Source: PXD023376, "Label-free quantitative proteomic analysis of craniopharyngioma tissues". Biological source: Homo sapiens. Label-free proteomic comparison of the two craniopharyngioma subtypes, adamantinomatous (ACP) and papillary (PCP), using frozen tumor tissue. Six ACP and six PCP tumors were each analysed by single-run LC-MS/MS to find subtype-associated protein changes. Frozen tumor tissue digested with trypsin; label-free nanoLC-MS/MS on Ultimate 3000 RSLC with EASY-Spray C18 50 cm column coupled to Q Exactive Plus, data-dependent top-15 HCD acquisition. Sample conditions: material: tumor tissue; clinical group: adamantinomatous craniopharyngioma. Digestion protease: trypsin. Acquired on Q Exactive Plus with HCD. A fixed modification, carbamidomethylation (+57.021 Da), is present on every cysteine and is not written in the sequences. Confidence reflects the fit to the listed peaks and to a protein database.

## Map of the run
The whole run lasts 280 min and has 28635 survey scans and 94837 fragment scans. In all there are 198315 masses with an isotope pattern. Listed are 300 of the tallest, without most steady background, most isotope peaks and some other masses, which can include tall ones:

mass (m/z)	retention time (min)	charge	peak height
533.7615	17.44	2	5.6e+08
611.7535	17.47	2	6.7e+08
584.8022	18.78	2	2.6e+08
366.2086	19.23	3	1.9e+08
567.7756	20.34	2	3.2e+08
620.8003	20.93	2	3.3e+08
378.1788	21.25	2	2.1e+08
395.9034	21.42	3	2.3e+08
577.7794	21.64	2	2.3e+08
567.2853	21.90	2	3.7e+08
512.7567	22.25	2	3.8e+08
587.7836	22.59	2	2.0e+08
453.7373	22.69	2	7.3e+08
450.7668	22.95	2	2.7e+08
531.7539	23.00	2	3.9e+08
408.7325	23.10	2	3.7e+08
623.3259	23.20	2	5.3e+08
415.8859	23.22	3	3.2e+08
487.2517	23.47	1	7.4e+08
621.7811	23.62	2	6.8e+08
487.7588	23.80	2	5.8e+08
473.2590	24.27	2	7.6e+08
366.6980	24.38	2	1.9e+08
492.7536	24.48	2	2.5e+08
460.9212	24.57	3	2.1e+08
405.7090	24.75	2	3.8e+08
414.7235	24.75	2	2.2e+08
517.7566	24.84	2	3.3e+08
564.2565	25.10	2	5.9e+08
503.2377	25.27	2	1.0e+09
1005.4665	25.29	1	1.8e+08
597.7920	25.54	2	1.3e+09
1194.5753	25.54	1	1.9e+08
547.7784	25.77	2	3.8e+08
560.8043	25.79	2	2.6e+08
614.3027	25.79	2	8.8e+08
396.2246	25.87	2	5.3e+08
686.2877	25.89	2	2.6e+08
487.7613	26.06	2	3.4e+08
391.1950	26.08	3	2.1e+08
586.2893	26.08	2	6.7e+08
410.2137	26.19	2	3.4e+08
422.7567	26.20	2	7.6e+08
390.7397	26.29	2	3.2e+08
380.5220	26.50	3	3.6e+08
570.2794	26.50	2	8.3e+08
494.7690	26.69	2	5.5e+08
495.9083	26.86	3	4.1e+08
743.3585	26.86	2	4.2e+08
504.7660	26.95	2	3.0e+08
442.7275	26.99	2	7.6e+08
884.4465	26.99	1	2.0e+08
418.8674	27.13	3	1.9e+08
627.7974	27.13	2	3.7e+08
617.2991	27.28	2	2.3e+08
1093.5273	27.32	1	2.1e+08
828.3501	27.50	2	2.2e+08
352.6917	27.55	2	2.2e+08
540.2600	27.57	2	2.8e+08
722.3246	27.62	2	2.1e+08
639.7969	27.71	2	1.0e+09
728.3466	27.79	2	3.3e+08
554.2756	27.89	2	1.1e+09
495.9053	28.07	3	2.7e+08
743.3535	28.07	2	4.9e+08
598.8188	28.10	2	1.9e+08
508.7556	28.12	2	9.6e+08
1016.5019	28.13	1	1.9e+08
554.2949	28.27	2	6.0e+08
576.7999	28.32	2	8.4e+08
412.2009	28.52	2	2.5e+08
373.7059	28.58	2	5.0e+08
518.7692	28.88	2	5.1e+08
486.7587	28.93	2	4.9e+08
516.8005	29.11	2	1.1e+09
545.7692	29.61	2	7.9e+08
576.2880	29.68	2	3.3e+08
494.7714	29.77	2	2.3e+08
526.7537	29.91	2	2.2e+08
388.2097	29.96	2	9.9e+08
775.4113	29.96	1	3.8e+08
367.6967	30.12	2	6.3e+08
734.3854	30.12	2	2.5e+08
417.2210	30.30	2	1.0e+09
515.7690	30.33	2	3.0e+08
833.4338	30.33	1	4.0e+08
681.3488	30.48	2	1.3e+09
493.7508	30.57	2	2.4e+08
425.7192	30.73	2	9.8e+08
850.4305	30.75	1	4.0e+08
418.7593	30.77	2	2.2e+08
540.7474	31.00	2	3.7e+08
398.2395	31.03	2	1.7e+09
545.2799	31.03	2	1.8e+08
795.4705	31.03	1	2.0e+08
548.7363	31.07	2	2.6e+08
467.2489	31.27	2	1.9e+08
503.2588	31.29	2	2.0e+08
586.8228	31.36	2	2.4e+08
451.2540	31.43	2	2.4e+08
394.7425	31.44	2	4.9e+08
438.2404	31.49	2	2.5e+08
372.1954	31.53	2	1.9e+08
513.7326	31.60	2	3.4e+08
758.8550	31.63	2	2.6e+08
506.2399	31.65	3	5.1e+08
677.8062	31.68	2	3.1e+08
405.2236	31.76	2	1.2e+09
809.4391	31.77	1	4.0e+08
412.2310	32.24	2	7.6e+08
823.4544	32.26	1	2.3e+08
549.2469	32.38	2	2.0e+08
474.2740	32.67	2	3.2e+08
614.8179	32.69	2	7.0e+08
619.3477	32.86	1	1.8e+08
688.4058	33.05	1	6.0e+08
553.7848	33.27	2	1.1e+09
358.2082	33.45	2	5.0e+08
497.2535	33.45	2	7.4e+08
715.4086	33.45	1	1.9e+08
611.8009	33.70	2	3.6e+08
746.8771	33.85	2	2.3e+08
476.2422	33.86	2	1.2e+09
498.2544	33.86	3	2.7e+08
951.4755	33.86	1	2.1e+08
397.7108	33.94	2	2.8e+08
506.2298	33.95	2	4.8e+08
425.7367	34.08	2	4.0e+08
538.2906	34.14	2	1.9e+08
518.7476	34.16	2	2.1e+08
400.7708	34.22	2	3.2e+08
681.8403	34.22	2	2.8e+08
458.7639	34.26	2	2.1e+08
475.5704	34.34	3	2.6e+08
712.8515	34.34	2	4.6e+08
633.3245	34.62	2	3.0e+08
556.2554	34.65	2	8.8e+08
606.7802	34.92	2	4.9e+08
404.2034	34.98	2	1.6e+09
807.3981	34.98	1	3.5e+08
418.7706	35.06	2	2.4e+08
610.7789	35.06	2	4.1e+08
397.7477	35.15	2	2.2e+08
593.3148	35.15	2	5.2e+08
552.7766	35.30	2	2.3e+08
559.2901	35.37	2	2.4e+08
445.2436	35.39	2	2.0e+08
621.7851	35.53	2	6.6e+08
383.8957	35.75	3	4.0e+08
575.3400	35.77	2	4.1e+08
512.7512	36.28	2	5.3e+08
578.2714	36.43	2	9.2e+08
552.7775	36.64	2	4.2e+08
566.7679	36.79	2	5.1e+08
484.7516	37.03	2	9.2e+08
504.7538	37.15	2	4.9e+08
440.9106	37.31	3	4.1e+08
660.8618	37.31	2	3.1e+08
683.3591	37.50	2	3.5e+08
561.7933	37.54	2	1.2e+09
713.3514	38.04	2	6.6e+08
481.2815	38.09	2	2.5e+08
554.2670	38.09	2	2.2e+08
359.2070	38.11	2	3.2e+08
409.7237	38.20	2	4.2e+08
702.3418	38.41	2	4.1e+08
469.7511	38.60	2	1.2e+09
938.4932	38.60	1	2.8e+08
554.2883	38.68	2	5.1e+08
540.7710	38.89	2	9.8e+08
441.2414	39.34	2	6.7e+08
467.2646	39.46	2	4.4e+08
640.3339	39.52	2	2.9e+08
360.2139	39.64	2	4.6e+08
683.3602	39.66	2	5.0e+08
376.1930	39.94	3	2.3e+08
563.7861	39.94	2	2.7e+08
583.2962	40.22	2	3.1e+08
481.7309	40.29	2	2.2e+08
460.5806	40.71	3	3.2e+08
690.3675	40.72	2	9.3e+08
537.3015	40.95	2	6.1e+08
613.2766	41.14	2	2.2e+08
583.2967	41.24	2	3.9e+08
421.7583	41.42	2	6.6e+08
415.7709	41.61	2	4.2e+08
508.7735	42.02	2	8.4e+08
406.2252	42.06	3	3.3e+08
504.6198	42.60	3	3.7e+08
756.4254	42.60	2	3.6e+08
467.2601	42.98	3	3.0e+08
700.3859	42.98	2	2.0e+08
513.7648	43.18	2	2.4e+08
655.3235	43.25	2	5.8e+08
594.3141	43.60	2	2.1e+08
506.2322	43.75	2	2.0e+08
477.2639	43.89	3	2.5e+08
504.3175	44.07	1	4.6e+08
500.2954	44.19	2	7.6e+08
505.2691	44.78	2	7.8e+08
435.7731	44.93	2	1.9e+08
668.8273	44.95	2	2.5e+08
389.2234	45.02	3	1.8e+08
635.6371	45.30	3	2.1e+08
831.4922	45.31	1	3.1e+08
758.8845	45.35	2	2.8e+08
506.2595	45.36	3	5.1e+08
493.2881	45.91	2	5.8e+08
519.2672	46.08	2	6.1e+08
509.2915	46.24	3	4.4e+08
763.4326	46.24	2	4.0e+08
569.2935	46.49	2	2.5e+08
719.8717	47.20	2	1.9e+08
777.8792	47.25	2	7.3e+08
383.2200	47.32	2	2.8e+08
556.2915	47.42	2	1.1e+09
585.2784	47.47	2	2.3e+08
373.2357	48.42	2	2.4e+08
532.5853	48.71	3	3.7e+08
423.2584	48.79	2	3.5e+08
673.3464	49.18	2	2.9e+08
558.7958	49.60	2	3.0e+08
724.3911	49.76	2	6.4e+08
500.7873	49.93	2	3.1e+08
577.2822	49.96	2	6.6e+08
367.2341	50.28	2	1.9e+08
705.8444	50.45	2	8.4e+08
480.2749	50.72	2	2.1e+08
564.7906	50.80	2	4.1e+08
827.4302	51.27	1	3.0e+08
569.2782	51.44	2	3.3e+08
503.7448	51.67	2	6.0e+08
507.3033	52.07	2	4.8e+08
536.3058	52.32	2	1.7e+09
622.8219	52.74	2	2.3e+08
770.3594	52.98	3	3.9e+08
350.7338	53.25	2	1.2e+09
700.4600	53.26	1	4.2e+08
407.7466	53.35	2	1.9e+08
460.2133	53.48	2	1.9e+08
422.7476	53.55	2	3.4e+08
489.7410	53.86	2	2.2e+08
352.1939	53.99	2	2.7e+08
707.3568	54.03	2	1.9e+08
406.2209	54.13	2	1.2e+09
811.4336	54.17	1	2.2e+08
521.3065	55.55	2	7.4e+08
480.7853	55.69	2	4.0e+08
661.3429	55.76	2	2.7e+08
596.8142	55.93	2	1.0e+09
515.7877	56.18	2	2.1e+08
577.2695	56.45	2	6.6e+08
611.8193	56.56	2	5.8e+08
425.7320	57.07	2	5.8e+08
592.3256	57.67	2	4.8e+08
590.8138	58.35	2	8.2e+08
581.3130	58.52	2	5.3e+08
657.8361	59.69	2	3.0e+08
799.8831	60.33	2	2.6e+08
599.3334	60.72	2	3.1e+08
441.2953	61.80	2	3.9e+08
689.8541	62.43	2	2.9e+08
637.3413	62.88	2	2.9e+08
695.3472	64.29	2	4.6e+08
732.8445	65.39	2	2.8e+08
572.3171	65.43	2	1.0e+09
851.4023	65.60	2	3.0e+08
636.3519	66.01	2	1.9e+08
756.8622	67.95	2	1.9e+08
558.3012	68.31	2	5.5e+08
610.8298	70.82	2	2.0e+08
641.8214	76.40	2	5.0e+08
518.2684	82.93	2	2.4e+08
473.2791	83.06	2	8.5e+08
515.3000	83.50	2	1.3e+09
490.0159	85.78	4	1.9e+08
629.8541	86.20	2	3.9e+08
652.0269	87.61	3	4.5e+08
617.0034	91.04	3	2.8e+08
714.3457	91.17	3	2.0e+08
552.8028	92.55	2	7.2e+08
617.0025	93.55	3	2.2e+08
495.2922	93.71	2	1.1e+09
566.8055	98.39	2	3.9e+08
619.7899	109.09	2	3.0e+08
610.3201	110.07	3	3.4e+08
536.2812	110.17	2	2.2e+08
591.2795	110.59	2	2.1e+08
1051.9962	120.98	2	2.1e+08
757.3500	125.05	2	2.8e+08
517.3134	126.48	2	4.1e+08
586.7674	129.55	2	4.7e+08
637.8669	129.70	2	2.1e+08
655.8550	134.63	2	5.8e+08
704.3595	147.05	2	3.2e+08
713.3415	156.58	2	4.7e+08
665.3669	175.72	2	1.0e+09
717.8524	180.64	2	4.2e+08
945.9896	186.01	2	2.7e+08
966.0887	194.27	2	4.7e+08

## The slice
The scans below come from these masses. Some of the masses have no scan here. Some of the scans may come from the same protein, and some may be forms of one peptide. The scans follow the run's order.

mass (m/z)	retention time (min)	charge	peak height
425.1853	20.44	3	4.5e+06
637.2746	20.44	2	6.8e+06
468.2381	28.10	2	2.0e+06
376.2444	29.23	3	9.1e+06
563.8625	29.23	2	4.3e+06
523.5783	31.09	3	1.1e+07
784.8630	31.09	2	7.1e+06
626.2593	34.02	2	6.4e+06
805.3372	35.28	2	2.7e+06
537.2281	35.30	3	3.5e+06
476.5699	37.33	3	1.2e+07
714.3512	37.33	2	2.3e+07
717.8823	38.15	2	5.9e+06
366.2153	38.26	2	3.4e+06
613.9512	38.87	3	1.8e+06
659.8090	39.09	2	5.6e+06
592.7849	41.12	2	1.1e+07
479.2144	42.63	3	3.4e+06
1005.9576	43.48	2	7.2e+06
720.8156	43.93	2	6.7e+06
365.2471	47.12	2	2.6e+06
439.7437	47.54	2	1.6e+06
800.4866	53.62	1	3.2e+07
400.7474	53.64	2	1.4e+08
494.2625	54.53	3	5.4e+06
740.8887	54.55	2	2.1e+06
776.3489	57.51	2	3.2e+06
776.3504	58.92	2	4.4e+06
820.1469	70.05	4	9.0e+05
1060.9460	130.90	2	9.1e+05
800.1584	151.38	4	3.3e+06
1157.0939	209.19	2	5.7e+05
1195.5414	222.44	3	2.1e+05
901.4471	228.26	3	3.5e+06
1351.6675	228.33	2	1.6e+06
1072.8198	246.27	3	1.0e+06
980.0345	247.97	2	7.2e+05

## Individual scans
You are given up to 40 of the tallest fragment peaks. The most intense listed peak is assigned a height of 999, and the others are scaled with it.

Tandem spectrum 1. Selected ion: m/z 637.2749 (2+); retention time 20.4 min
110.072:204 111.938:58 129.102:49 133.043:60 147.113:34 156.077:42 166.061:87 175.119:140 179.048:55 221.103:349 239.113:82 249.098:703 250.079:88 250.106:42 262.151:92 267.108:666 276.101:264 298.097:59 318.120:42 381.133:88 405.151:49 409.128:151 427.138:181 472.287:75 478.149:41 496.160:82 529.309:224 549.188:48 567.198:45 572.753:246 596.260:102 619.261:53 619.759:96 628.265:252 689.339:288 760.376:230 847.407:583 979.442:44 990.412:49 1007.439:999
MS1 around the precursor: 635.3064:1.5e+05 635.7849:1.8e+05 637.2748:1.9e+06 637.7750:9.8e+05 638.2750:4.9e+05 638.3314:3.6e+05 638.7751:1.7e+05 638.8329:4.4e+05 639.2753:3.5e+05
Proposed sequence: EHCSACGPLSR (confident, 99%)
Source protein: Keratin, type I cytoskeletal 39 (KRT39, Q6A163) (or a close relative)
Peak annotations: 110.072: imm(H), 133.043: imm(C(cam)), 175.119: y1, 239.113: a2, 249.098: b2-H2O, 262.151: y2, 267.108: b2, 298.097: internal HC, 409.128: b3-H2O, 427.138: b3, 472.287: y4, 496.160: b4-H2O, 529.309: y5, 567.198: b5-H2O, 572.753: y10++, 628.265: prec-H2O++, 689.339: y6, 760.376: y7, 847.407: y8, 990.412: y9-NH3, 1007.439: y9

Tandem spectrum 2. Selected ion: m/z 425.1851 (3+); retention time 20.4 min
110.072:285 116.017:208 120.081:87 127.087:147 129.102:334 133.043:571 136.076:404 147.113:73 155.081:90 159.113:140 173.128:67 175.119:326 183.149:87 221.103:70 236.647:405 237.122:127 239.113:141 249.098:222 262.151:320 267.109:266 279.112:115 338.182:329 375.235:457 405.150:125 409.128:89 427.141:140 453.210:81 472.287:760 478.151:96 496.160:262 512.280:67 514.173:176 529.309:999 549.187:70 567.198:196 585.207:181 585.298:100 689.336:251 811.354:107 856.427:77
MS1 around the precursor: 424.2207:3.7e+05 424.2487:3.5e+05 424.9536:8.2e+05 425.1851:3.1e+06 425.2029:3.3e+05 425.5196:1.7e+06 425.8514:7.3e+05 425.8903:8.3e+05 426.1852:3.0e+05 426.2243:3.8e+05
Same neutral mass as scan 1, in a different charge state and at about the same time. Shared peaks include scan 1's b2, b3, y1, y2, y4, y5 and y6.
Proposed sequence: EHCSACGPLSR (confident, 99%)
Source protein: Keratin, type I cytoskeletal 39 (KRT39, Q6A163) (or a close relative)
Peak annotations: 110.072: imm(H), 127.087: internal GP-CO, 133.043: imm(C(cam)), 155.081: internal GP, 175.119: y1, 236.647: y4++, 239.113: a2, 249.098: b2-H2O, 262.151: y2, 267.109: b2, 375.235: y3, 409.128: b3-H2O, 427.141: b3, 472.287: y4, 496.160: b4-H2O, 512.280: y5-NH3, 514.173: b4, 529.309: y5, 567.198: b5-H2O, 585.207: b5, 689.336: y6

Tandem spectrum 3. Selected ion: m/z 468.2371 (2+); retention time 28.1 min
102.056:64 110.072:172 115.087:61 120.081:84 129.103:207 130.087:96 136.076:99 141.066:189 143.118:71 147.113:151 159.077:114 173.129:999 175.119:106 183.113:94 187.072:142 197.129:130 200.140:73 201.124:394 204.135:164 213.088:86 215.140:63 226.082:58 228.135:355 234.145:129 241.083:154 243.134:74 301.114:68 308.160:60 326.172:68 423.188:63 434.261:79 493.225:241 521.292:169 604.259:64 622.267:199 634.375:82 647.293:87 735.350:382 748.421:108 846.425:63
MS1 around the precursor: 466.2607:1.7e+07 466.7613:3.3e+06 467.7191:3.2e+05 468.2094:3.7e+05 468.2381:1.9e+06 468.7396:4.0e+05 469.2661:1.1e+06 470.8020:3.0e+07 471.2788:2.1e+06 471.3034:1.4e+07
Proposed sequence: SLLESSDGK (confident, 99%)
Source protein: Keratin, type I cytoskeletal 39 (KRT39, Q6A163) (or a close relative)
Peak annotations: 102.056: imm(E), 129.103: y1-H2O, 130.087: y1-NH3, 147.113: y1, 173.129: a2, 183.113: b2-H2O, 201.124: b2, 204.135: y2, 215.140: internal LE-CO, 243.134: internal LE, 493.225: y5, 604.259: y6-H2O, 622.267: y6, 735.350: y7

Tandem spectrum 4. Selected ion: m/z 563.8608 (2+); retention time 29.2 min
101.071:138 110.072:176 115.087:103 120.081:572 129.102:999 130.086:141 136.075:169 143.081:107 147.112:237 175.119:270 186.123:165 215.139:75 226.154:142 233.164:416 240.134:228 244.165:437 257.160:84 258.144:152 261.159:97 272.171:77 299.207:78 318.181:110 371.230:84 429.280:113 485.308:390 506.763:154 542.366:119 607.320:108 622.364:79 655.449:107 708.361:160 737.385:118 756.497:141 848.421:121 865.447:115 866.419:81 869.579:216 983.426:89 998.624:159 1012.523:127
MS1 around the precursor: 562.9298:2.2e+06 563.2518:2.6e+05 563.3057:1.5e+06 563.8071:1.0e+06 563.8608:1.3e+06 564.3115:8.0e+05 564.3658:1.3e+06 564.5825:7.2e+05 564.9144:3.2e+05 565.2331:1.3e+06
Proposed sequence: KELTLLGKPK (confident, 99%)
Source protein: Transcription factor A, mitochondrial (TFAM, Q00059)
Peak annotations: 129.102: y1-H2O, 130.086: y1-NH3, 147.112: y1, 226.154: y2-H2O, 240.134: b2-H2O, 244.165: y2, 258.144: b2, 299.207: internal LGK, 371.230: b3, 429.280: y4, 542.366: y5, 655.449: y6, 756.497: y7, 869.579: y8, 998.624: y9

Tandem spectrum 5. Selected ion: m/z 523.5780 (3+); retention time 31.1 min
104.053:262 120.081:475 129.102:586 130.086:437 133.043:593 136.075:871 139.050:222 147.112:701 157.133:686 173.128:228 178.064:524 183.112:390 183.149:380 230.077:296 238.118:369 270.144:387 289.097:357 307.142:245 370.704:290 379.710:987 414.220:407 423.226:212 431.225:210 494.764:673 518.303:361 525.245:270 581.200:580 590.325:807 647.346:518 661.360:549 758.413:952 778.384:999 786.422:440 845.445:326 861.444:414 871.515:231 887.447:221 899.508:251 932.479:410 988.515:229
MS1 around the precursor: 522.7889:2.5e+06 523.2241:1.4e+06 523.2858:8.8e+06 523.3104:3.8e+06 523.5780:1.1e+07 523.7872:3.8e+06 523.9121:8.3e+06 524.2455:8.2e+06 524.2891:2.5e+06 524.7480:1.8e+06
Proposed sequence: CQYEPIMETNRK (confident, 99%)
Source protein: Keratin, type I cytoskeletal 39 (KRT39, Q6A163) (or a close relative)
Peak annotations: 104.053: imm(M), 129.102: y1-H2O, 130.086: y1-NH3, 133.043: a1, 136.075: imm(Y), 147.112: y1, 289.097: b2, 494.764: y8++, 518.303: y4, 581.200: b4, 647.346: y5, 778.384: y6, 988.515: y8

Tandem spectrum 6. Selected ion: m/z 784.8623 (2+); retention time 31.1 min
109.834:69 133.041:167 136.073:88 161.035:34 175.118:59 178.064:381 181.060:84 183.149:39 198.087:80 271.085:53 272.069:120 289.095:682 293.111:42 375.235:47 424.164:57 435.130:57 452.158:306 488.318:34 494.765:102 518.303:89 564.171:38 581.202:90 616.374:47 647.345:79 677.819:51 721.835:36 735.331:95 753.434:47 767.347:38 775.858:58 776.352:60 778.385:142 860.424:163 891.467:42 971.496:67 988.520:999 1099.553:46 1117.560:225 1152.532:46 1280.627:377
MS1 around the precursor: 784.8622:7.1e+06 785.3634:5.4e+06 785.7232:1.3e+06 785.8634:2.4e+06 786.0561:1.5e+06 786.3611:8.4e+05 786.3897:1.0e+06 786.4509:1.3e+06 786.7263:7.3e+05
The same neutral mass as scan 5, at another charge and at about the same time. Recurring here: that scan's b2, b4, y4, y5, y6, y8 and y8++.
Proposed sequence: CQYEPIMETNRK (confident, 99%)
Source protein: Keratin, type I cytoskeletal 39 (KRT39, Q6A163) (or a close relative)
Peak annotations: 133.041: a1, 136.073: imm(Y), 271.085: b2-H2O, 272.069: b2-NH3, 289.095: b2, 293.111: internal YE, 424.164: a3, 435.130: b3-NH3, 452.158: b3, 494.765: y8++, 518.303: y4, 564.171: b4-NH3, 581.202: b4, 647.345: y5, 775.858: prec-H2O++, 776.352: prec-NH3++, 778.385: y6, 891.467: y7, 971.496: y8-NH3, 988.520: y8, 1099.553: y9-H2O, 1117.560: y9, 1280.627: y10

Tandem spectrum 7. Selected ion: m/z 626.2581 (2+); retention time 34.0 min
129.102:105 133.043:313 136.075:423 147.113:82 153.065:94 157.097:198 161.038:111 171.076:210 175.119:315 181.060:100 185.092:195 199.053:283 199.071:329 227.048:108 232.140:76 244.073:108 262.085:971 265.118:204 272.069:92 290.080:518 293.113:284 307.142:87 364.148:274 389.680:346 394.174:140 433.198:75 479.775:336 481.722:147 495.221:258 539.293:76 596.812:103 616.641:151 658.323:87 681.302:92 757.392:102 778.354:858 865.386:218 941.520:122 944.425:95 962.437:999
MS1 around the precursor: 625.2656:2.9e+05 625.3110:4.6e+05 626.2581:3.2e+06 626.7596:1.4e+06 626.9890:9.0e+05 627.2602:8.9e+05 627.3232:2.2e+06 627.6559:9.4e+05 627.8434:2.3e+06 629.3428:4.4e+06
Proposed sequence: CEPSPWTSCK (confident, 99%)
Source protein: Keratin, type I cytoskeletal 39 (KRT39, Q6A163) (or a close relative)
Peak annotations: 129.102: y1-H2O, 133.043: a1, 147.113: y1, 157.097: internal PS-CO, 185.092: internal PS, 262.085: a2, 272.069: b2-H2O, 290.080: b2, 307.142: y2, 389.680: y6++, 394.174: y3, 433.198: y7++, 481.722: y8++, 495.221: y4, 681.302: y5, 778.354: y6, 865.386: y7, 944.425: y8-H2O, 962.437: y8

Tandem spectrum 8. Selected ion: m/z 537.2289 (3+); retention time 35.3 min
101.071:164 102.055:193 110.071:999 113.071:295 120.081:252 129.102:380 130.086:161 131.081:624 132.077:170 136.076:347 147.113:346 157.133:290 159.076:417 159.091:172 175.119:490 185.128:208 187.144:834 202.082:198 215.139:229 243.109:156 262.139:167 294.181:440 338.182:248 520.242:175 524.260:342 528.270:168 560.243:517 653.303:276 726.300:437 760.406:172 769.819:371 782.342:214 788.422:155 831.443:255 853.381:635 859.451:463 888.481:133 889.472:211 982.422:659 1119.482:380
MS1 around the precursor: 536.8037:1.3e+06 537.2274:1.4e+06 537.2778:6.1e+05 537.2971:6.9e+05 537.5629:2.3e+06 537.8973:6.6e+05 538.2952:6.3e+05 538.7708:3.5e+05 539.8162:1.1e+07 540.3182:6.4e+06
Proposed sequence: ASSNMHEAEEWYR (confident, 99%)
Source protein: Glial fibrillary acidic protein (GFAP, P14136)
Peak annotations: 102.055: imm(E), 110.071: imm(H), 131.081: a2, 136.076: imm(Y), 159.076: b2, 159.091: imm(W), 175.119: y1, 202.082: internal SN, 338.182: y2, 524.260: y3, 560.243: y8++, 653.303: y4, 726.300: y11++, 769.819: y12++, 782.342: y5, 853.381: y6, 982.422: y7, 1119.482: y8

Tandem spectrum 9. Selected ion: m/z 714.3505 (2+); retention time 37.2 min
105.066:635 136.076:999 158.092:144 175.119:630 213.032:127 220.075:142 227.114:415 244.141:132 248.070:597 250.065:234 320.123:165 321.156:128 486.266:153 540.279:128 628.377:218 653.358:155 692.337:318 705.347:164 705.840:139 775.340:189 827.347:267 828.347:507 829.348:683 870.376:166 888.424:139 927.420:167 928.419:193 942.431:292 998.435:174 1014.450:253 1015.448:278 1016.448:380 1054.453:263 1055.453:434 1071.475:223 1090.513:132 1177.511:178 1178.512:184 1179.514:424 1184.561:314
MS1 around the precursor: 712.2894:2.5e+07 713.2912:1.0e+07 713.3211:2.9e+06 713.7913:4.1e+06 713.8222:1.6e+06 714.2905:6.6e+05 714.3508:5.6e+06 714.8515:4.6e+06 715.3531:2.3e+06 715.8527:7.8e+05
Proposed sequence: SRLECEITTYR (confident, 99%)
Source protein: Keratin, type I cytoskeletal 39 (KRT39, Q6A163) (or a close relative)
Peak annotations: 136.076: imm(Y), 158.092: y1-NH3, 175.119: y1, 227.114: b2-NH3, 244.141: b2, 321.156: y2-NH3, 486.266: b4, 540.279: y4, 653.358: y5, 705.347: prec-H2O++, 705.840: prec-NH3++, 775.340: b6, 888.424: b7, 942.431: y7, 1054.453: y8-NH3, 1071.475: y8, 1090.513: b9, 1184.561: y9

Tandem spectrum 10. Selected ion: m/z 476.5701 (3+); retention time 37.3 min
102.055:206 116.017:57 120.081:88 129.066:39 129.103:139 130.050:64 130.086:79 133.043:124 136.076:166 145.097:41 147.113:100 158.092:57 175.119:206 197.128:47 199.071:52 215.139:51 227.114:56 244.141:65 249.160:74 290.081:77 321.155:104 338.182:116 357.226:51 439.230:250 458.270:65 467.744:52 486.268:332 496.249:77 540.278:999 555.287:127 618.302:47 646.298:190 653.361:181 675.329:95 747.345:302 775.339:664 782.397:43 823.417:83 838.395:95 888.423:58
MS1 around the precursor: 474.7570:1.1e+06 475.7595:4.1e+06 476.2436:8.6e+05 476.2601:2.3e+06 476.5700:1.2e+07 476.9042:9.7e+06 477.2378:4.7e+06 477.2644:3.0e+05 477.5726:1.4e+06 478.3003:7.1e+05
Same neutral mass as scan 9, at another charge and at about the same time. Shared peaks include that scan's b2, b4, b6, b7, y1, y4 and y5.
Proposed sequence: SRLECEITTYR (confident, 99%)
Source protein: Keratin, type I cytoskeletal 39 (KRT39, Q6A163) (or a close relative)
Peak annotations: 102.055: imm(E), 133.043: imm(C(cam)), 136.076: imm(Y), 158.092: y1-NH3, 175.119: y1, 197.128: internal IT-H2O, 215.139: internal IT, 227.114: b2-NH3, 244.141: b2, 290.081: internal EC, 321.155: y2-NH3, 338.182: y2, 357.226: b3, 439.230: y3, 458.270: a4, 486.268: b4, 540.278: y4, 618.302: a5, 646.298: b5, 653.361: y5, 747.345: a6, 775.339: b6, 782.397: y6, 888.423: b7

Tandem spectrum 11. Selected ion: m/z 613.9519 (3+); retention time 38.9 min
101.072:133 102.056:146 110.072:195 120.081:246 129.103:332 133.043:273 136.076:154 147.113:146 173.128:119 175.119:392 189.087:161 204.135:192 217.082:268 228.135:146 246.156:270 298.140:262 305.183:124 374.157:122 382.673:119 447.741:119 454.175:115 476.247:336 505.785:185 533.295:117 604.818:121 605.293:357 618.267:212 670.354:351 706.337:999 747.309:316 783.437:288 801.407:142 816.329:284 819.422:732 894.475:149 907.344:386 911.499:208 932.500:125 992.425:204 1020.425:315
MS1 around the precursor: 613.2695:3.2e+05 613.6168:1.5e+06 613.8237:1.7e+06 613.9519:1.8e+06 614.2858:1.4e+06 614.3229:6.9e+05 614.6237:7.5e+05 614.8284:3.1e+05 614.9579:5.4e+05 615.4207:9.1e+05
Proposed sequence: MRDSQECILTETEAR picked at isotope +1 (confident, 99%)
Source protein: Keratin, type I cytoskeletal 39 (KRT39, Q6A163) (or a close relative)
Peak annotations: 101.072: imm(Q), 102.056: imm(E), 133.043: imm(C(cam)), 175.119: y1, 246.156: y2, 374.157: b6++, 454.175: b7++, 476.247: y4, 605.293: y5, 618.267: b5, 706.337: y6, 747.309: b6, 801.407: y7-H2O, 819.422: y7, 907.344: b7, 932.500: y8, 992.425: a8, 1020.425: b8

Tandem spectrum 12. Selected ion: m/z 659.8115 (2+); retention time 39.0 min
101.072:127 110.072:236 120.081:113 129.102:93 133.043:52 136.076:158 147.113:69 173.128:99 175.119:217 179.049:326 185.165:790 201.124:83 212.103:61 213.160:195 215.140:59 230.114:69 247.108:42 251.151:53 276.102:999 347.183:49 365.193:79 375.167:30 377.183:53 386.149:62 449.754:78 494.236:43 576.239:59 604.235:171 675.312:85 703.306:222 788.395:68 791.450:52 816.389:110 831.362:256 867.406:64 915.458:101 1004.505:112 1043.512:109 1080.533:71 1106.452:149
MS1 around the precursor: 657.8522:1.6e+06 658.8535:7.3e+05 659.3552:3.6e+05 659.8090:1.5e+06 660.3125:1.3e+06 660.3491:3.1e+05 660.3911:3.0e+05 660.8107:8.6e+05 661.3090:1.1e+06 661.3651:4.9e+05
Proposed sequence: VISSYEHVQPC (confident, 99%)
Source protein: Keratin, type I cytoskeletal 39 (KRT39, Q6A163) (or a close relative)
Peak annotations: 101.072: imm(Q), 110.072: imm(H), 133.043: imm(C(cam)), 136.076: imm(Y), 173.128: internal IS-CO, 179.049: y1, 185.165: a2, 201.124: internal IS, 213.160: b2, 276.102: y2, 365.193: internal HVQ, 386.149: y3-H2O, 494.236: internal EHVQ, 788.395: a7, 816.389: b7, 915.458: b8, 1043.512: b9, 1106.452: y9

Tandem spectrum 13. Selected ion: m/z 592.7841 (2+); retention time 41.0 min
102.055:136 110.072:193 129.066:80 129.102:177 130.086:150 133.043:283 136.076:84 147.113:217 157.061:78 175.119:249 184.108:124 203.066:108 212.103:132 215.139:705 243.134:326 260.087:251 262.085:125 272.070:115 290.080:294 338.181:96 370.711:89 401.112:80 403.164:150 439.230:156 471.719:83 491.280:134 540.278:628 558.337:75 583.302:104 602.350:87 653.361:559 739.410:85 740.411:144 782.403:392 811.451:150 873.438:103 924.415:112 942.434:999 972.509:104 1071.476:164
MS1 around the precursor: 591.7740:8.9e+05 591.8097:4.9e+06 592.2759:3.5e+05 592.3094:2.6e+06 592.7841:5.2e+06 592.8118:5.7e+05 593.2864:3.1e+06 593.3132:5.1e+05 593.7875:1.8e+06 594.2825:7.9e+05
Compared with scan 9, this peptide measures about 243.13 Da lighter. Recurring here: that scan's y1, y4, y5, y7 and y8. Moved by the same mass: scan 9's b4 to 243.134 (b2 here).
Proposed sequence: LECEITTYR (confident, 99%)
Source protein: Keratin, type I cytoskeletal 39 (KRT39, Q6A163) (or a close relative)
Peak annotations: 102.055: imm(E), 133.043: imm(C(cam)), 136.076: imm(Y), 175.119: y1, 215.139: a2, 243.134: b2, 262.085: internal EC-CO, 272.070: internal EC-H2O, 290.080: internal EC, 338.181: y2, 403.164: b3, 439.230: y3, 471.719: y7++, 540.278: y4, 653.361: y5, 782.403: y6, 924.415: y7-H2O, 942.434: y7, 1071.476: y8

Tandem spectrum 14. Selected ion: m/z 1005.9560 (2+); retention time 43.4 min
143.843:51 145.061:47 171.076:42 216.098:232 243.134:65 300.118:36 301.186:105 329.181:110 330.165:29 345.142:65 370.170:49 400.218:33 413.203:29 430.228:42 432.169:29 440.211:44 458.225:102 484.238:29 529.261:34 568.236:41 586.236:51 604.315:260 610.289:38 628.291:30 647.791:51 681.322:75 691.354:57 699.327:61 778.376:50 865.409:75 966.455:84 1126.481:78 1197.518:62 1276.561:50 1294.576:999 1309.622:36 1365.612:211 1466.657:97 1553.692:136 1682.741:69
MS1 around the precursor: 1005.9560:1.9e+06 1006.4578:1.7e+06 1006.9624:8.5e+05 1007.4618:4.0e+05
Proposed sequence: SGAIESTAPACTSSSPCSLK (confident, 99%)
Source protein: Keratin, type I cytoskeletal 39 (KRT39, Q6A163) (or a close relative)
Peak annotations: 145.061: b2, 216.098: b3, 243.134: internal IE, 301.186: a4, 329.181: b4, 330.165: internal IES, 430.228: a5, 440.211: b5-H2O, 458.225: b5, 604.315: y5, 628.291: b7-H2O, 647.791: y12++, 699.327: b8-H2O, 778.376: y7, 865.409: y8, 966.455: y9, 1126.481: y10, 1197.518: y11, 1276.561: y12-H2O, 1294.576: y12, 1365.612: y13, 1466.657: y14, 1553.692: y15, 1682.741: y16

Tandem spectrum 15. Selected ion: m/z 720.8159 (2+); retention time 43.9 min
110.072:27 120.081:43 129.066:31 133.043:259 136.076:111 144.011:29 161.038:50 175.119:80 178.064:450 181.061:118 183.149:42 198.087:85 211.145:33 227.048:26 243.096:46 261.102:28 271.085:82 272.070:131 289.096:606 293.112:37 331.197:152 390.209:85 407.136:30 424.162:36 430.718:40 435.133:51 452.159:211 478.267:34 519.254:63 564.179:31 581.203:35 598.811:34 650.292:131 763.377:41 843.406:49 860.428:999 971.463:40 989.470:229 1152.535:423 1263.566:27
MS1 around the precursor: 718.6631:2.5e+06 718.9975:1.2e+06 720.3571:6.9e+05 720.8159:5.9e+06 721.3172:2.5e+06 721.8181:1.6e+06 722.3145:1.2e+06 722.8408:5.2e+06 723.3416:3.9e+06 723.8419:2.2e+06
Against scan 6, the neutral mass is about 128.09 Da lighter. The peaks in common include scan 6's b2, b3 and b4. Shifted by that mass: that scan's y4 to 390.209 (y3 here), y5 to 519.254 (y4 here), y6 to 650.292 (y5 here), y7 to 763.377 (y6 here), y8 to 860.428 (y7 here).
Proposed sequence: CQYEPIMETNR (confident, 99%)
Source protein: Keratin, type I cytoskeletal 39 (KRT39, Q6A163) (or a close relative)
Peak annotations: 133.043: a1, 136.076: imm(Y), 175.119: y1, 183.149: internal PI-CO, 211.145: internal PI, 261.102: a2, 271.085: b2-H2O, 272.070: b2-NH3, 289.096: b2, 293.112: internal YE, 390.209: y3, 424.162: a3, 430.718: y7++, 435.133: b3-NH3, 452.159: b3, 519.254: y4, 564.179: b4-NH3, 581.203: b4, 650.292: y5, 763.377: y6, 843.406: y7-NH3, 860.428: y7, 971.463: y8-H2O, 989.470: y8, 1152.535: y9, 1263.566: y10-NH3

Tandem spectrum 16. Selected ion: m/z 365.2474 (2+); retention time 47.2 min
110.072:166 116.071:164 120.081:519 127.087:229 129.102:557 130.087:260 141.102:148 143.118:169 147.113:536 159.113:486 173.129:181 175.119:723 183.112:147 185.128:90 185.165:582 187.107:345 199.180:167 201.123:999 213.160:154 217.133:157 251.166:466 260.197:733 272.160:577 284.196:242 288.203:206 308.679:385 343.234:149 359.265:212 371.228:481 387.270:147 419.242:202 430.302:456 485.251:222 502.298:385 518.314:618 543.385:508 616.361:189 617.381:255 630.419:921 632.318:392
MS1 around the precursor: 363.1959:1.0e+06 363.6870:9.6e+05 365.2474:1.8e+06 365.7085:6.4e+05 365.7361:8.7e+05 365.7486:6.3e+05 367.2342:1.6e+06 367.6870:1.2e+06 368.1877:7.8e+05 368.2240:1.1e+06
Proposed sequence: VSIAVIK (fairly confident, 95%)
Source protein: Dual specificity mitogen-activated protein kinase kinase 1 (MAP2K1, Q02750)
Peak annotations: 129.102: y1-H2O, 130.087: y1-NH3, 147.113: y1, 159.113: a2, 187.107: b2, 260.197: y2, 272.160: internal SIA, 284.196: internal IAV, 343.234: a4, 359.265: y3, 371.228: b4, 430.302: y4, 543.385: y5, 630.419: y6

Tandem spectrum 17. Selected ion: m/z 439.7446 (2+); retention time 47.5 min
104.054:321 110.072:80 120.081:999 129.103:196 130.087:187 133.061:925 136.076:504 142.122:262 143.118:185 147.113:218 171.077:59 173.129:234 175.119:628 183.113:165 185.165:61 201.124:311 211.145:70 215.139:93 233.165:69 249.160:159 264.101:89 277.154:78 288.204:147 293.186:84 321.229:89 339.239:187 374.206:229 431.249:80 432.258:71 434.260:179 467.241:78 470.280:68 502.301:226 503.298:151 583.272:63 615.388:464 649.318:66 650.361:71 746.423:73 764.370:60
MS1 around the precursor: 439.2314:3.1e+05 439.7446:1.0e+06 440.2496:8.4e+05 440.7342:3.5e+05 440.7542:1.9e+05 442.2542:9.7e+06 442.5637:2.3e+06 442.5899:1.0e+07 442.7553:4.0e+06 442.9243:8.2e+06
Proposed sequence: KPIYLMN (fairly confident, 90%)
Source protein: Keratin, type I cytoskeletal 39 (KRT39, Q6A163) (or a close relative)
Peak annotations: 104.054: imm(M), 133.061: y1, 136.076: imm(Y), 264.101: y2, 321.229: b3-H2O, 339.239: b3, 374.206: internal PIY, 502.301: b4, 615.388: b5, 746.423: b6

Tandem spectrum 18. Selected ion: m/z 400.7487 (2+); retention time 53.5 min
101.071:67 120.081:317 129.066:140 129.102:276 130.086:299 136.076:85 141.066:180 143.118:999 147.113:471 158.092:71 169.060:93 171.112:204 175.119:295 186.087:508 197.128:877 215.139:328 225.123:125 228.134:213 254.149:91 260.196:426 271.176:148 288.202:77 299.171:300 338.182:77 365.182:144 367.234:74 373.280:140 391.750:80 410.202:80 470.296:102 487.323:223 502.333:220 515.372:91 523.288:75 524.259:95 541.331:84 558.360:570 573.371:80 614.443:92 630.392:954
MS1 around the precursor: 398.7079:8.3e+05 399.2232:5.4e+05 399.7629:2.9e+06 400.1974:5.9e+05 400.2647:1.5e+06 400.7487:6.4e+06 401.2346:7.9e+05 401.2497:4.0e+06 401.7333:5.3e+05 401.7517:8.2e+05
Proposed sequence: ELANILK (fairly confident, 90%)
Peak annotations: 129.102: y1-H2O, 130.086: y1-NH3, 147.113: y1, 215.139: a2, 225.123: b2-H2O, 260.196: y2, 299.171: internal LAN, 373.280: y3, 410.202: b4-H2O, 470.296: y4-NH3, 487.323: y4, 523.288: b5-H2O, 541.331: y5-NH3, 558.360: y5

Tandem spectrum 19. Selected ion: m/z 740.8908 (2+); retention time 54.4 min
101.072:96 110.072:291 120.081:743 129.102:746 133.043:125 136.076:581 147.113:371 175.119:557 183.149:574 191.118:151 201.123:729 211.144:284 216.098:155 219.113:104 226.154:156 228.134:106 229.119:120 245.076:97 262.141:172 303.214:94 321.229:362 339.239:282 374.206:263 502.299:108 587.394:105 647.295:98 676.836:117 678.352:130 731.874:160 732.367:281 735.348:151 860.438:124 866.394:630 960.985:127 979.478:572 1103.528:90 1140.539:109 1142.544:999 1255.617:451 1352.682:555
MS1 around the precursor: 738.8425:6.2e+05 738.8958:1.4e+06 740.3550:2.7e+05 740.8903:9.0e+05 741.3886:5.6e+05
Compared with scan 17, the neutral mass is about 602.29 Da heavier. Shared peaks include scan 17's b3 and b4. Moved by the same mass: scan 17's y1 to 735.348 (y6 here), y2 to 866.394 (y7 here).
Proposed sequence: KPIYLMNNFNAR (confident, 99%)
Source protein: Keratin, type I cytoskeletal 39 (KRT39, Q6A163) (or a close relative)
Peak annotations: 120.081: imm(F), 136.076: imm(Y), 175.119: y1, 183.149: internal PI-CO, 211.144: internal PI, 226.154: b2, 321.229: b3-H2O, 339.239: b3, 374.206: internal PIY, 502.299: b4, 676.836: y11++, 731.874: prec-H2O++, 732.367: prec-NH3++, 735.348: y6, 866.394: y7, 979.478: y8, 1142.544: y9, 1255.617: y10, 1352.682: y11

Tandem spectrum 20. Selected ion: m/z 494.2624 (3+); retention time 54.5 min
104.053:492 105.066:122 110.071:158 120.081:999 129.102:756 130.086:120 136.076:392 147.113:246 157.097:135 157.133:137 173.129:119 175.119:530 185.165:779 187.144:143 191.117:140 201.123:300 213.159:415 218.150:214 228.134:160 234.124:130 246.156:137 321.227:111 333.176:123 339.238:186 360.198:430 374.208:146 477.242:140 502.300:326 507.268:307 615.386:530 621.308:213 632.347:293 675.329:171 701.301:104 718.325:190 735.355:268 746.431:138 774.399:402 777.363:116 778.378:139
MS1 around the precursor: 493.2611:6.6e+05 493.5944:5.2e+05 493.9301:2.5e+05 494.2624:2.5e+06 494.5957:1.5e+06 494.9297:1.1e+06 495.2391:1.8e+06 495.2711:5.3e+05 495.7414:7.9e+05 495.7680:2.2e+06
Same neutral mass as scan 19, at another charge and at about the same time. The peaks in common include scan 19's b3, b4, y1 and y6.
Proposed sequence: KPIYLMNNFNAR (confident, 99%)
Source protein: Keratin, type I cytoskeletal 39 (KRT39, Q6A163) (or a close relative)
Peak annotations: 104.053: imm(M), 105.066: b2-NH3++, 120.081: imm(F), 136.076: imm(Y), 175.119: y1, 246.156: y2, 321.227: b3-H2O, 339.238: b3, 360.198: y3, 374.208: internal PIY, 502.300: b4, 507.268: y4, 615.386: b5, 621.308: y5, 718.325: y6-NH3, 735.355: y6, 746.431: b6

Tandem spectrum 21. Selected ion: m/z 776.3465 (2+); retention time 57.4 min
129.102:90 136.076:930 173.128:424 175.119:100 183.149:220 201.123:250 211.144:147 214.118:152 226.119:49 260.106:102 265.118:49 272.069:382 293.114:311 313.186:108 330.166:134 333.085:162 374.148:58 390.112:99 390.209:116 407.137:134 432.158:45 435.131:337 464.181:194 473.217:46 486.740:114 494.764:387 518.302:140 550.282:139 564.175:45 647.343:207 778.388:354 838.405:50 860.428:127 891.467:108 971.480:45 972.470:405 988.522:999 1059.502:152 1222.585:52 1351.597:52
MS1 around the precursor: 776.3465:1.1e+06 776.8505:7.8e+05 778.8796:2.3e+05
Against scan 6, the neutral mass is about 17.03 Da lighter. The peaks in common include scan 6's y4, y5, y6, y7, y8 and y8++. Shifted by that mass: that scan's b2 to 272.069, b3 to 435.131, b4 to 564.175.
Proposed sequence: CQ[Ammonia-loss]YEPIMETNRK (leaning, 75%)
Source protein: Keratin, type I cytoskeletal 39 (KRT39, Q6A163) (or a close relative), if the peptide is right
Peak annotations: 129.102: y1-H2O, 136.076: imm(Y), 183.149: internal PI-CO, 211.144: internal PI, 265.118: internal YE-CO, 272.069: b2, 293.114: internal YE, 407.137: a3, 435.131: b3, 494.764: y8++, 518.302: y4, 550.282: y9-H2O++, 564.175: b4, 647.343: y5, 778.388: y6, 891.467: y7, 988.522: y8

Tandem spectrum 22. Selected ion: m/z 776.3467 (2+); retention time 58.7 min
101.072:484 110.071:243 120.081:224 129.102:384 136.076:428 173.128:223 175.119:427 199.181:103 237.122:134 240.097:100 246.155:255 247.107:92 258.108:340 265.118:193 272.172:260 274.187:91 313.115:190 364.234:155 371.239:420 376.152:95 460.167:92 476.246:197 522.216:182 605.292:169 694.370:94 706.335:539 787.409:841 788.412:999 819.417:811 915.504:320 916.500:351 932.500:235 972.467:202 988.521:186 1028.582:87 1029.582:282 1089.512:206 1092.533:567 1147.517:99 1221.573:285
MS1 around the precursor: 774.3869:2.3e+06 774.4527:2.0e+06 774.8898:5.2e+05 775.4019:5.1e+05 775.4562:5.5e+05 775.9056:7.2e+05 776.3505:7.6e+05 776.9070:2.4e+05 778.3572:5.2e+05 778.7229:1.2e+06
Proposed sequence: DSQECILTETEAR (fairly confident, 90%)
Source protein: Keratin, type I cytoskeletal 39 (KRT39, Q6A163) (or a close relative)
Peak annotations: 101.072: imm(Q), 175.119: y1, 246.155: y2, 313.115: b3-H2O, 460.167: b4, 476.246: y4, 605.292: y5, 706.335: y6, 819.417: y7, 932.500: y8, 1092.533: y9, 1221.573: y10

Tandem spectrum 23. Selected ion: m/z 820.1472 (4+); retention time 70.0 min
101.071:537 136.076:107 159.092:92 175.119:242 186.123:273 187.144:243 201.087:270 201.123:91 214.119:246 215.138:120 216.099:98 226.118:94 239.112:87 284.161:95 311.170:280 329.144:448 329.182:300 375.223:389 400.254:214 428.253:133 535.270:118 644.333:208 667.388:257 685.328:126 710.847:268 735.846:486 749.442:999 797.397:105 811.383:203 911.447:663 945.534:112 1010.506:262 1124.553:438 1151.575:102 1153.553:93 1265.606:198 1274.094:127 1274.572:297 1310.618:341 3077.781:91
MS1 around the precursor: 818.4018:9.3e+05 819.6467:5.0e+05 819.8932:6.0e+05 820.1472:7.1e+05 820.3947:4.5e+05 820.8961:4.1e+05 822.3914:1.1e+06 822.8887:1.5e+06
Proposed sequence: ITNVSTISSNN[Deamidated]GCHPGGLTVNNCQPAGHVLR picked at isotope +2 (leaning, 75%); alternatively ITNVSTISSN[Deamidated]NGCHPGGLTVNNCQPAGHVLR picked at isotope +2 (doubtful, 15%)
Source protein: Keratin, type I cytoskeletal 39 (KRT39, Q6A163) (or a close relative)
Peak annotations (first sequence): 101.071: imm(Q), 175.119: y1, 187.144: a2, 215.138: b2, 226.118: internal PAG, 311.170: b3-H2O, 329.182: b3, 375.223: y7++, 400.254: a4, 428.253: b4, 749.442: y7, 1151.575: y10, 1265.606: y11, 1274.094: y24++

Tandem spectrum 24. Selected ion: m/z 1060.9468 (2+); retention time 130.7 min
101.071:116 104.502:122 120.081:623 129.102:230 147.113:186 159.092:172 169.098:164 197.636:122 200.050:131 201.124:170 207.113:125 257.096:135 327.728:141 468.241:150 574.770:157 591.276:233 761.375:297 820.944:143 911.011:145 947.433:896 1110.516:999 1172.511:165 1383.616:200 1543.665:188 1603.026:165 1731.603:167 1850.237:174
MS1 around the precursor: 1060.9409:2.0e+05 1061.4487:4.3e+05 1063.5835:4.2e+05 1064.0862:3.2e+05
Proposed sequence: FSLDDCSWYGEGINSNEK (fairly confident, 90%)
Source protein: Keratin, type I cytoskeletal 39 (KRT39, Q6A163) (or a close relative)
Peak annotations: 120.081: imm(F), 129.102: y1-H2O, 147.113: y1, 159.092: imm(W), 201.124: internal SL, 207.113: a2, 591.276: y5, 761.375: y7, 947.433: y9, 1110.516: y10, 1383.616: y12, 1543.665: y13

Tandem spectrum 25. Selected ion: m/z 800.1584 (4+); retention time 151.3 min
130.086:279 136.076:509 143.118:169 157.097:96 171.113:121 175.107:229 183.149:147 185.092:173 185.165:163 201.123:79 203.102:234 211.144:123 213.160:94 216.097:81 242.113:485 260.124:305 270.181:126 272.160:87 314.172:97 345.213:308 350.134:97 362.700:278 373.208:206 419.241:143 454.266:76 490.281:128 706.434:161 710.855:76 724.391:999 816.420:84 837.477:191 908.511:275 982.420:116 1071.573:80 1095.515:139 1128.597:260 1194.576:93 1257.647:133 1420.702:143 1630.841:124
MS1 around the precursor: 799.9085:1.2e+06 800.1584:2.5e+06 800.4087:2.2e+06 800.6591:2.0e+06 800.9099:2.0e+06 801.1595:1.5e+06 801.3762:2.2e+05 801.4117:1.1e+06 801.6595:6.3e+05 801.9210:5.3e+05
Proposed sequence: no peptide assigned

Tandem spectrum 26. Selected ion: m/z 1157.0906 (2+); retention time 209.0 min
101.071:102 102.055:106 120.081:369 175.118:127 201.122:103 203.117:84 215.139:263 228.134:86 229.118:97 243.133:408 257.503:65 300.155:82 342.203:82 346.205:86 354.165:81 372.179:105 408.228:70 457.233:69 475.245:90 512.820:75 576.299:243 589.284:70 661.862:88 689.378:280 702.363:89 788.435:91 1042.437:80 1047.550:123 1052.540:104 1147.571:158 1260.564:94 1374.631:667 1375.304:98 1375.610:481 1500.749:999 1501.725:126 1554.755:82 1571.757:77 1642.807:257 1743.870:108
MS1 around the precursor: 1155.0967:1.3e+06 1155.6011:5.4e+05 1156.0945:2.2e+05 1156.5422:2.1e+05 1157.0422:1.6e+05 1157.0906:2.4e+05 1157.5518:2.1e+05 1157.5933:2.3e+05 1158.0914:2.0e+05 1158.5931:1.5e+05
Proposed sequence: LDIEVTAAPSADLNQVLQEMR (fairly confident, 90%)
Source protein: Keratin, type I cytoskeletal 39 (KRT39, Q6A163) (or a close relative)
Peak annotations: 101.071: imm(Q), 102.055: imm(E), 175.118: y1, 201.122: a2, 229.118: b2, 300.155: internal ADL, 342.203: b3, 1500.749: y13, 1554.755: y14-NH3, 1642.807: y15, 1743.870: y16

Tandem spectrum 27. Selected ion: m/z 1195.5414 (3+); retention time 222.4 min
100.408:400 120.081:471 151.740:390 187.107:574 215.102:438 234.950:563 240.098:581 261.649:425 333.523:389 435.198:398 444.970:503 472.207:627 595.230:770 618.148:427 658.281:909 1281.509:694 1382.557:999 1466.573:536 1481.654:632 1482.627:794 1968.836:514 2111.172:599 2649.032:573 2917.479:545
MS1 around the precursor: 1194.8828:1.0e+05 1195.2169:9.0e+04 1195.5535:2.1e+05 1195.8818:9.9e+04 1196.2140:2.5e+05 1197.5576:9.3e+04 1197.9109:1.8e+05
Proposed sequence: DVEQWFN[Deamidated]TQIEELNQQVVTSSQQQQCCQK picked at isotope +1 (doubtful, 30%); alternatively DVEQWFNTQIEELN[Deamidated]QQVVTSSQQQQCCQK picked at isotope +1 (doubtful, 30%); alternatively DVEQWFNTQIEELNQQVVTSSQQQQCCQK picked at isotope +2 (doubtful, 10%); alternatively DVEQWFNTQIEELNQ[Deamidated]QVVTSSQQQQCCQK picked at isotope +1 (doubtful, 5%)
The extra dalton could be deamidation or an isotope peak.
Source protein: Keratin, type I cytoskeletal 39 (KRT39, Q6A163) (or a close relative), if the peptide is right
Peak annotations (first sequence): 120.081: imm(F), 187.107: a2, 215.102: b2, 435.198: y3, 472.207: b4, 595.230: y4, 658.281: b5, 1281.509: y10, 1382.557: y11, 1481.654: y12

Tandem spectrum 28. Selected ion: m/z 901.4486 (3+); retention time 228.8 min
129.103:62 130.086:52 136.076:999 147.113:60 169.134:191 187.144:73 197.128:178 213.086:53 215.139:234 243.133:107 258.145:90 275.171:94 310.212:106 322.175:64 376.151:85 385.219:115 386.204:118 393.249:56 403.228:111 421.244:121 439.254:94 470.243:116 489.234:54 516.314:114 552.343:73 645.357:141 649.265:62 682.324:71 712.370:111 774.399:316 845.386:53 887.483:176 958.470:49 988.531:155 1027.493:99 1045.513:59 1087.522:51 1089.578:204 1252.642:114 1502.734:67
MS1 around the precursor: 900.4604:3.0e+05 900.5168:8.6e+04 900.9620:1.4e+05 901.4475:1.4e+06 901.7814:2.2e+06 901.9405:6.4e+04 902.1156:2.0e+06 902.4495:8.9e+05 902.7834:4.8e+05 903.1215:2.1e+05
Proposed sequence: ELPVLCPDYLSYYTTIEELQQK (confident, 99%)
Source protein: Keratin, type I cytoskeletal 39 (KRT39, Q6A163) (or a close relative)
Peak annotations: 129.103: y1-H2O, 130.086: y1-NH3, 136.076: imm(Y), 147.113: y1, 169.134: internal PV-CO, 197.128: internal PV, 213.086: internal PD, 215.139: a2, 243.133: b2, 258.145: y2-NH3, 275.171: y2, 310.212: internal LPV, 322.175: b3-H2O, 376.151: internal PDY, 385.219: y3-H2O, 386.204: y3-NH3, 403.228: y3, 421.244: b4-H2O, 439.254: b4, 470.243: internal PVLC, 489.234: internal PDYL, 516.314: y4, 552.343: b5, 645.357: y5, 682.324: internal PVLCPD, 712.370: b6, 774.399: y6, 887.483: y7, 988.531: y8, 1087.522: b9, 1089.578: y9, 1252.642: y10, 1502.734: y12

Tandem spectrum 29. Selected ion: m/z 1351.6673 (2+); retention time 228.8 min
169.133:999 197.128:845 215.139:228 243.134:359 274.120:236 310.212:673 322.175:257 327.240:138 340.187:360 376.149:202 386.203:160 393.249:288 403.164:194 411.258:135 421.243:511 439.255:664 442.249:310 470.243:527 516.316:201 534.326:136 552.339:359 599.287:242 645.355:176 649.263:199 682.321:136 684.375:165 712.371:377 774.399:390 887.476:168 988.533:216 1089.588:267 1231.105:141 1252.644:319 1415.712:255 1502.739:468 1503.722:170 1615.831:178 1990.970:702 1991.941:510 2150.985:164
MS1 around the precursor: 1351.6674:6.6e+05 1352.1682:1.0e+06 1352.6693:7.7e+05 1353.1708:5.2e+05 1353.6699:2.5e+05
The same neutral mass as scan 28, at another charge and at about the same time. The peaks in common include scan 28's y4, y5, y6, y7, y8, y9, y10 and y12.
Proposed sequence: ELPVLCPDYLSYYTTIEELQQK (confident, 99%)
Source protein: Keratin, type I cytoskeletal 39 (KRT39, Q6A163) (or a close relative)
Peak annotations: 169.133: internal PV-CO, 197.128: internal PV, 215.139: a2, 243.134: b2, 274.120: internal LC, 310.212: internal LPV, 322.175: b3-H2O, 340.187: b3, 376.149: internal PDY, 386.203: y3-NH3, 411.258: a4, 421.243: b4-H2O, 439.255: b4, 470.243: internal PVLC, 516.316: y4, 534.326: b5-H2O, 552.339: b5, 645.355: y5, 682.321: internal PVLCPD, 684.375: a6, 712.371: b6, 774.399: y6, 887.476: y7, 988.533: y8, 1089.588: y9, 1252.644: y10, 1415.712: y11, 1502.739: y12, 1615.831: y13, 1990.970: y16, 2150.985: y17

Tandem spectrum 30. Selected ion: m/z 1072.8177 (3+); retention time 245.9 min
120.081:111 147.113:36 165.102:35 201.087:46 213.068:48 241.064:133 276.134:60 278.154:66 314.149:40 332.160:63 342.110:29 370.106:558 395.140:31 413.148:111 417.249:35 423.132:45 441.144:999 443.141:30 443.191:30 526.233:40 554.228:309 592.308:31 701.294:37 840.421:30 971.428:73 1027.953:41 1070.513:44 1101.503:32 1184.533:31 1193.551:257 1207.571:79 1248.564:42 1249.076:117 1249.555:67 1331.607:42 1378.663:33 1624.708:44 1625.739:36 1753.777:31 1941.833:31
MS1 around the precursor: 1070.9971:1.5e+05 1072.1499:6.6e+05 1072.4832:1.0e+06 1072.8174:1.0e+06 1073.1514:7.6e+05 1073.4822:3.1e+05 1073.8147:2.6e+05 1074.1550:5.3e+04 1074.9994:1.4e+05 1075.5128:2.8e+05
Proposed sequence: unidentified

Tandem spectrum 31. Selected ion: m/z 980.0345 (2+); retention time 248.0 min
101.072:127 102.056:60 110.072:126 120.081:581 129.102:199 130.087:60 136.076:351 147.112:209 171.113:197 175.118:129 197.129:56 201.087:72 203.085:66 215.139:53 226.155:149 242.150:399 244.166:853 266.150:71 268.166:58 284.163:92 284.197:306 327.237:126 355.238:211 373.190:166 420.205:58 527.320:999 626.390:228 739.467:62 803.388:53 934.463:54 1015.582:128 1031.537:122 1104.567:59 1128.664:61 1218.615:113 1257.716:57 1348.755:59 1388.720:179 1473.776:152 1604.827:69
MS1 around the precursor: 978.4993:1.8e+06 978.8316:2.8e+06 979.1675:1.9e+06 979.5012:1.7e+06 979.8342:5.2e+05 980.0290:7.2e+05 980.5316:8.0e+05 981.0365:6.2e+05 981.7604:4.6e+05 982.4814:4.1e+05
Proposed sequence: LGIAMSEEIEFIVPSVPK (fairly confident, 90%)
Source protein: Neural cell adhesion molecule L1-like protein (CHL1, O00533)
Peak annotations: 102.056: imm(E), 120.081: imm(F), 129.102: y1-H2O, 130.087: y1-NH3, 147.112: y1, 171.113: b2, 197.129: internal VP, 203.085: internal AM, 226.155: y2-H2O, 242.150: internal GIA, 244.166: y2, 266.150: internal VPS-H2O, 284.163: internal VPS, 284.197: b3, 327.237: a4, 355.238: b4, 373.190: internal GIAM, 527.320: y5, 626.390: y6, 739.467: y7, 1015.582: y9, 1128.664: y10, 1257.716: y11, 1473.776: y13, 1604.827: y14

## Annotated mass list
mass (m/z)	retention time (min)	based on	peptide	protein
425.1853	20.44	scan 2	EHCSACGPLSR	KRT39 (or a close relative)
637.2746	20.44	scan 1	EHCSACGPLSR	KRT39 (or a close relative)
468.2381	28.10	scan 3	SLLESSDGK	KRT39 (or a close relative)
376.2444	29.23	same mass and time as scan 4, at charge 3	KELTLLGKPK	TFAM
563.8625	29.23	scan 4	KELTLLGKPK	TFAM
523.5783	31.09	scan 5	CQYEPIMETNRK	KRT39 (or a close relative)
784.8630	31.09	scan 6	CQYEPIMETNRK	KRT39 (or a close relative)
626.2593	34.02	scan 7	CEPSPWTSCK	KRT39 (or a close relative)
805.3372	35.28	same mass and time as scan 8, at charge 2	ASSNMHEAEEWYR	GFAP
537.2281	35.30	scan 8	ASSNMHEAEEWYR	GFAP
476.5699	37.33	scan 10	SRLECEITTYR	KRT39 (or a close relative)
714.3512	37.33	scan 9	SRLECEITTYR	KRT39 (or a close relative)
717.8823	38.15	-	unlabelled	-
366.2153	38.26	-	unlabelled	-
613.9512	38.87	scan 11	MRDSQECILTETEAR picked at isotope +1	KRT39 (or a close relative)
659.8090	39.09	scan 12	VISSYEHVQPC	KRT39 (or a close relative)
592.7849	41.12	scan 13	LECEITTYR	KRT39 (or a close relative)
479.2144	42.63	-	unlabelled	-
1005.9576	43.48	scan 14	SGAIESTAPACTSSSPCSLK	KRT39 (or a close relative)
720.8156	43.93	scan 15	CQYEPIMETNR	KRT39 (or a close relative)
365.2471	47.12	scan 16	VSIAVIK	MAP2K1
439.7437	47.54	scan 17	KPIYLMN	KRT39 (or a close relative)
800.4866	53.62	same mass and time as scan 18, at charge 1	ELANILK	-
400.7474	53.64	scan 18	ELANILK	-
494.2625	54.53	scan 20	KPIYLMNNFNAR	KRT39 (or a close relative)
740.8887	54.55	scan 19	KPIYLMNNFNAR	KRT39 (or a close relative)
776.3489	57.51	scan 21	CQ[Ammonia-loss]YEPIMETNRK (uncertain)	KRT39 (or a close relative), if the peptide is right
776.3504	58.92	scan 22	DSQECILTETEAR	KRT39 (or a close relative)
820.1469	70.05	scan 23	ITNVSTISSNN[Deamidated]GCHPGGLTVNNCQPAGHVLR picked at isotope +2 (uncertain)	KRT39 (or a close relative)
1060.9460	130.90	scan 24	FSLDDCSWYGEGINSNEK	KRT39 (or a close relative)
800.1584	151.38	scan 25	unlabelled	-
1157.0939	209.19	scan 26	LDIEVTAAPSADLNQVLQEMR	KRT39 (or a close relative)
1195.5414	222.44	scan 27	DVEQWFN[Deamidated]TQIEELNQQVVTSSQQQQCCQK picked at isotope +1 (only a guess)	KRT39 (or a close relative), if the peptide is right
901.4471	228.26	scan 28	ELPVLCPDYLSYYTTIEELQQK	KRT39 (or a close relative)
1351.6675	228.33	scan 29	ELPVLCPDYLSYYTTIEELQQK	KRT39 (or a close relative)
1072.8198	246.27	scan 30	unlabelled	-
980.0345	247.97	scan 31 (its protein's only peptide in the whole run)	LGIAMSEEIEFIVPSVPK	CHL1 (rests on one peptide)

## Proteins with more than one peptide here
- Scans 1, 2, 3, 5, 6, 7, 9, 10, 11, 12, 13, 14, 15, 17, 19, 20, 22, 23, 24, 26, 28 and 29: 17 peptides of Keratin, type I cytoskeletal 39 (KRT39, Q6A163). These scans cover residues 22-52, 68-97, 135-156, 249-281, 332-346, 387-406, 416-456 and 473-483 of its 491 residues. Scans 21 and 27 may belong here too.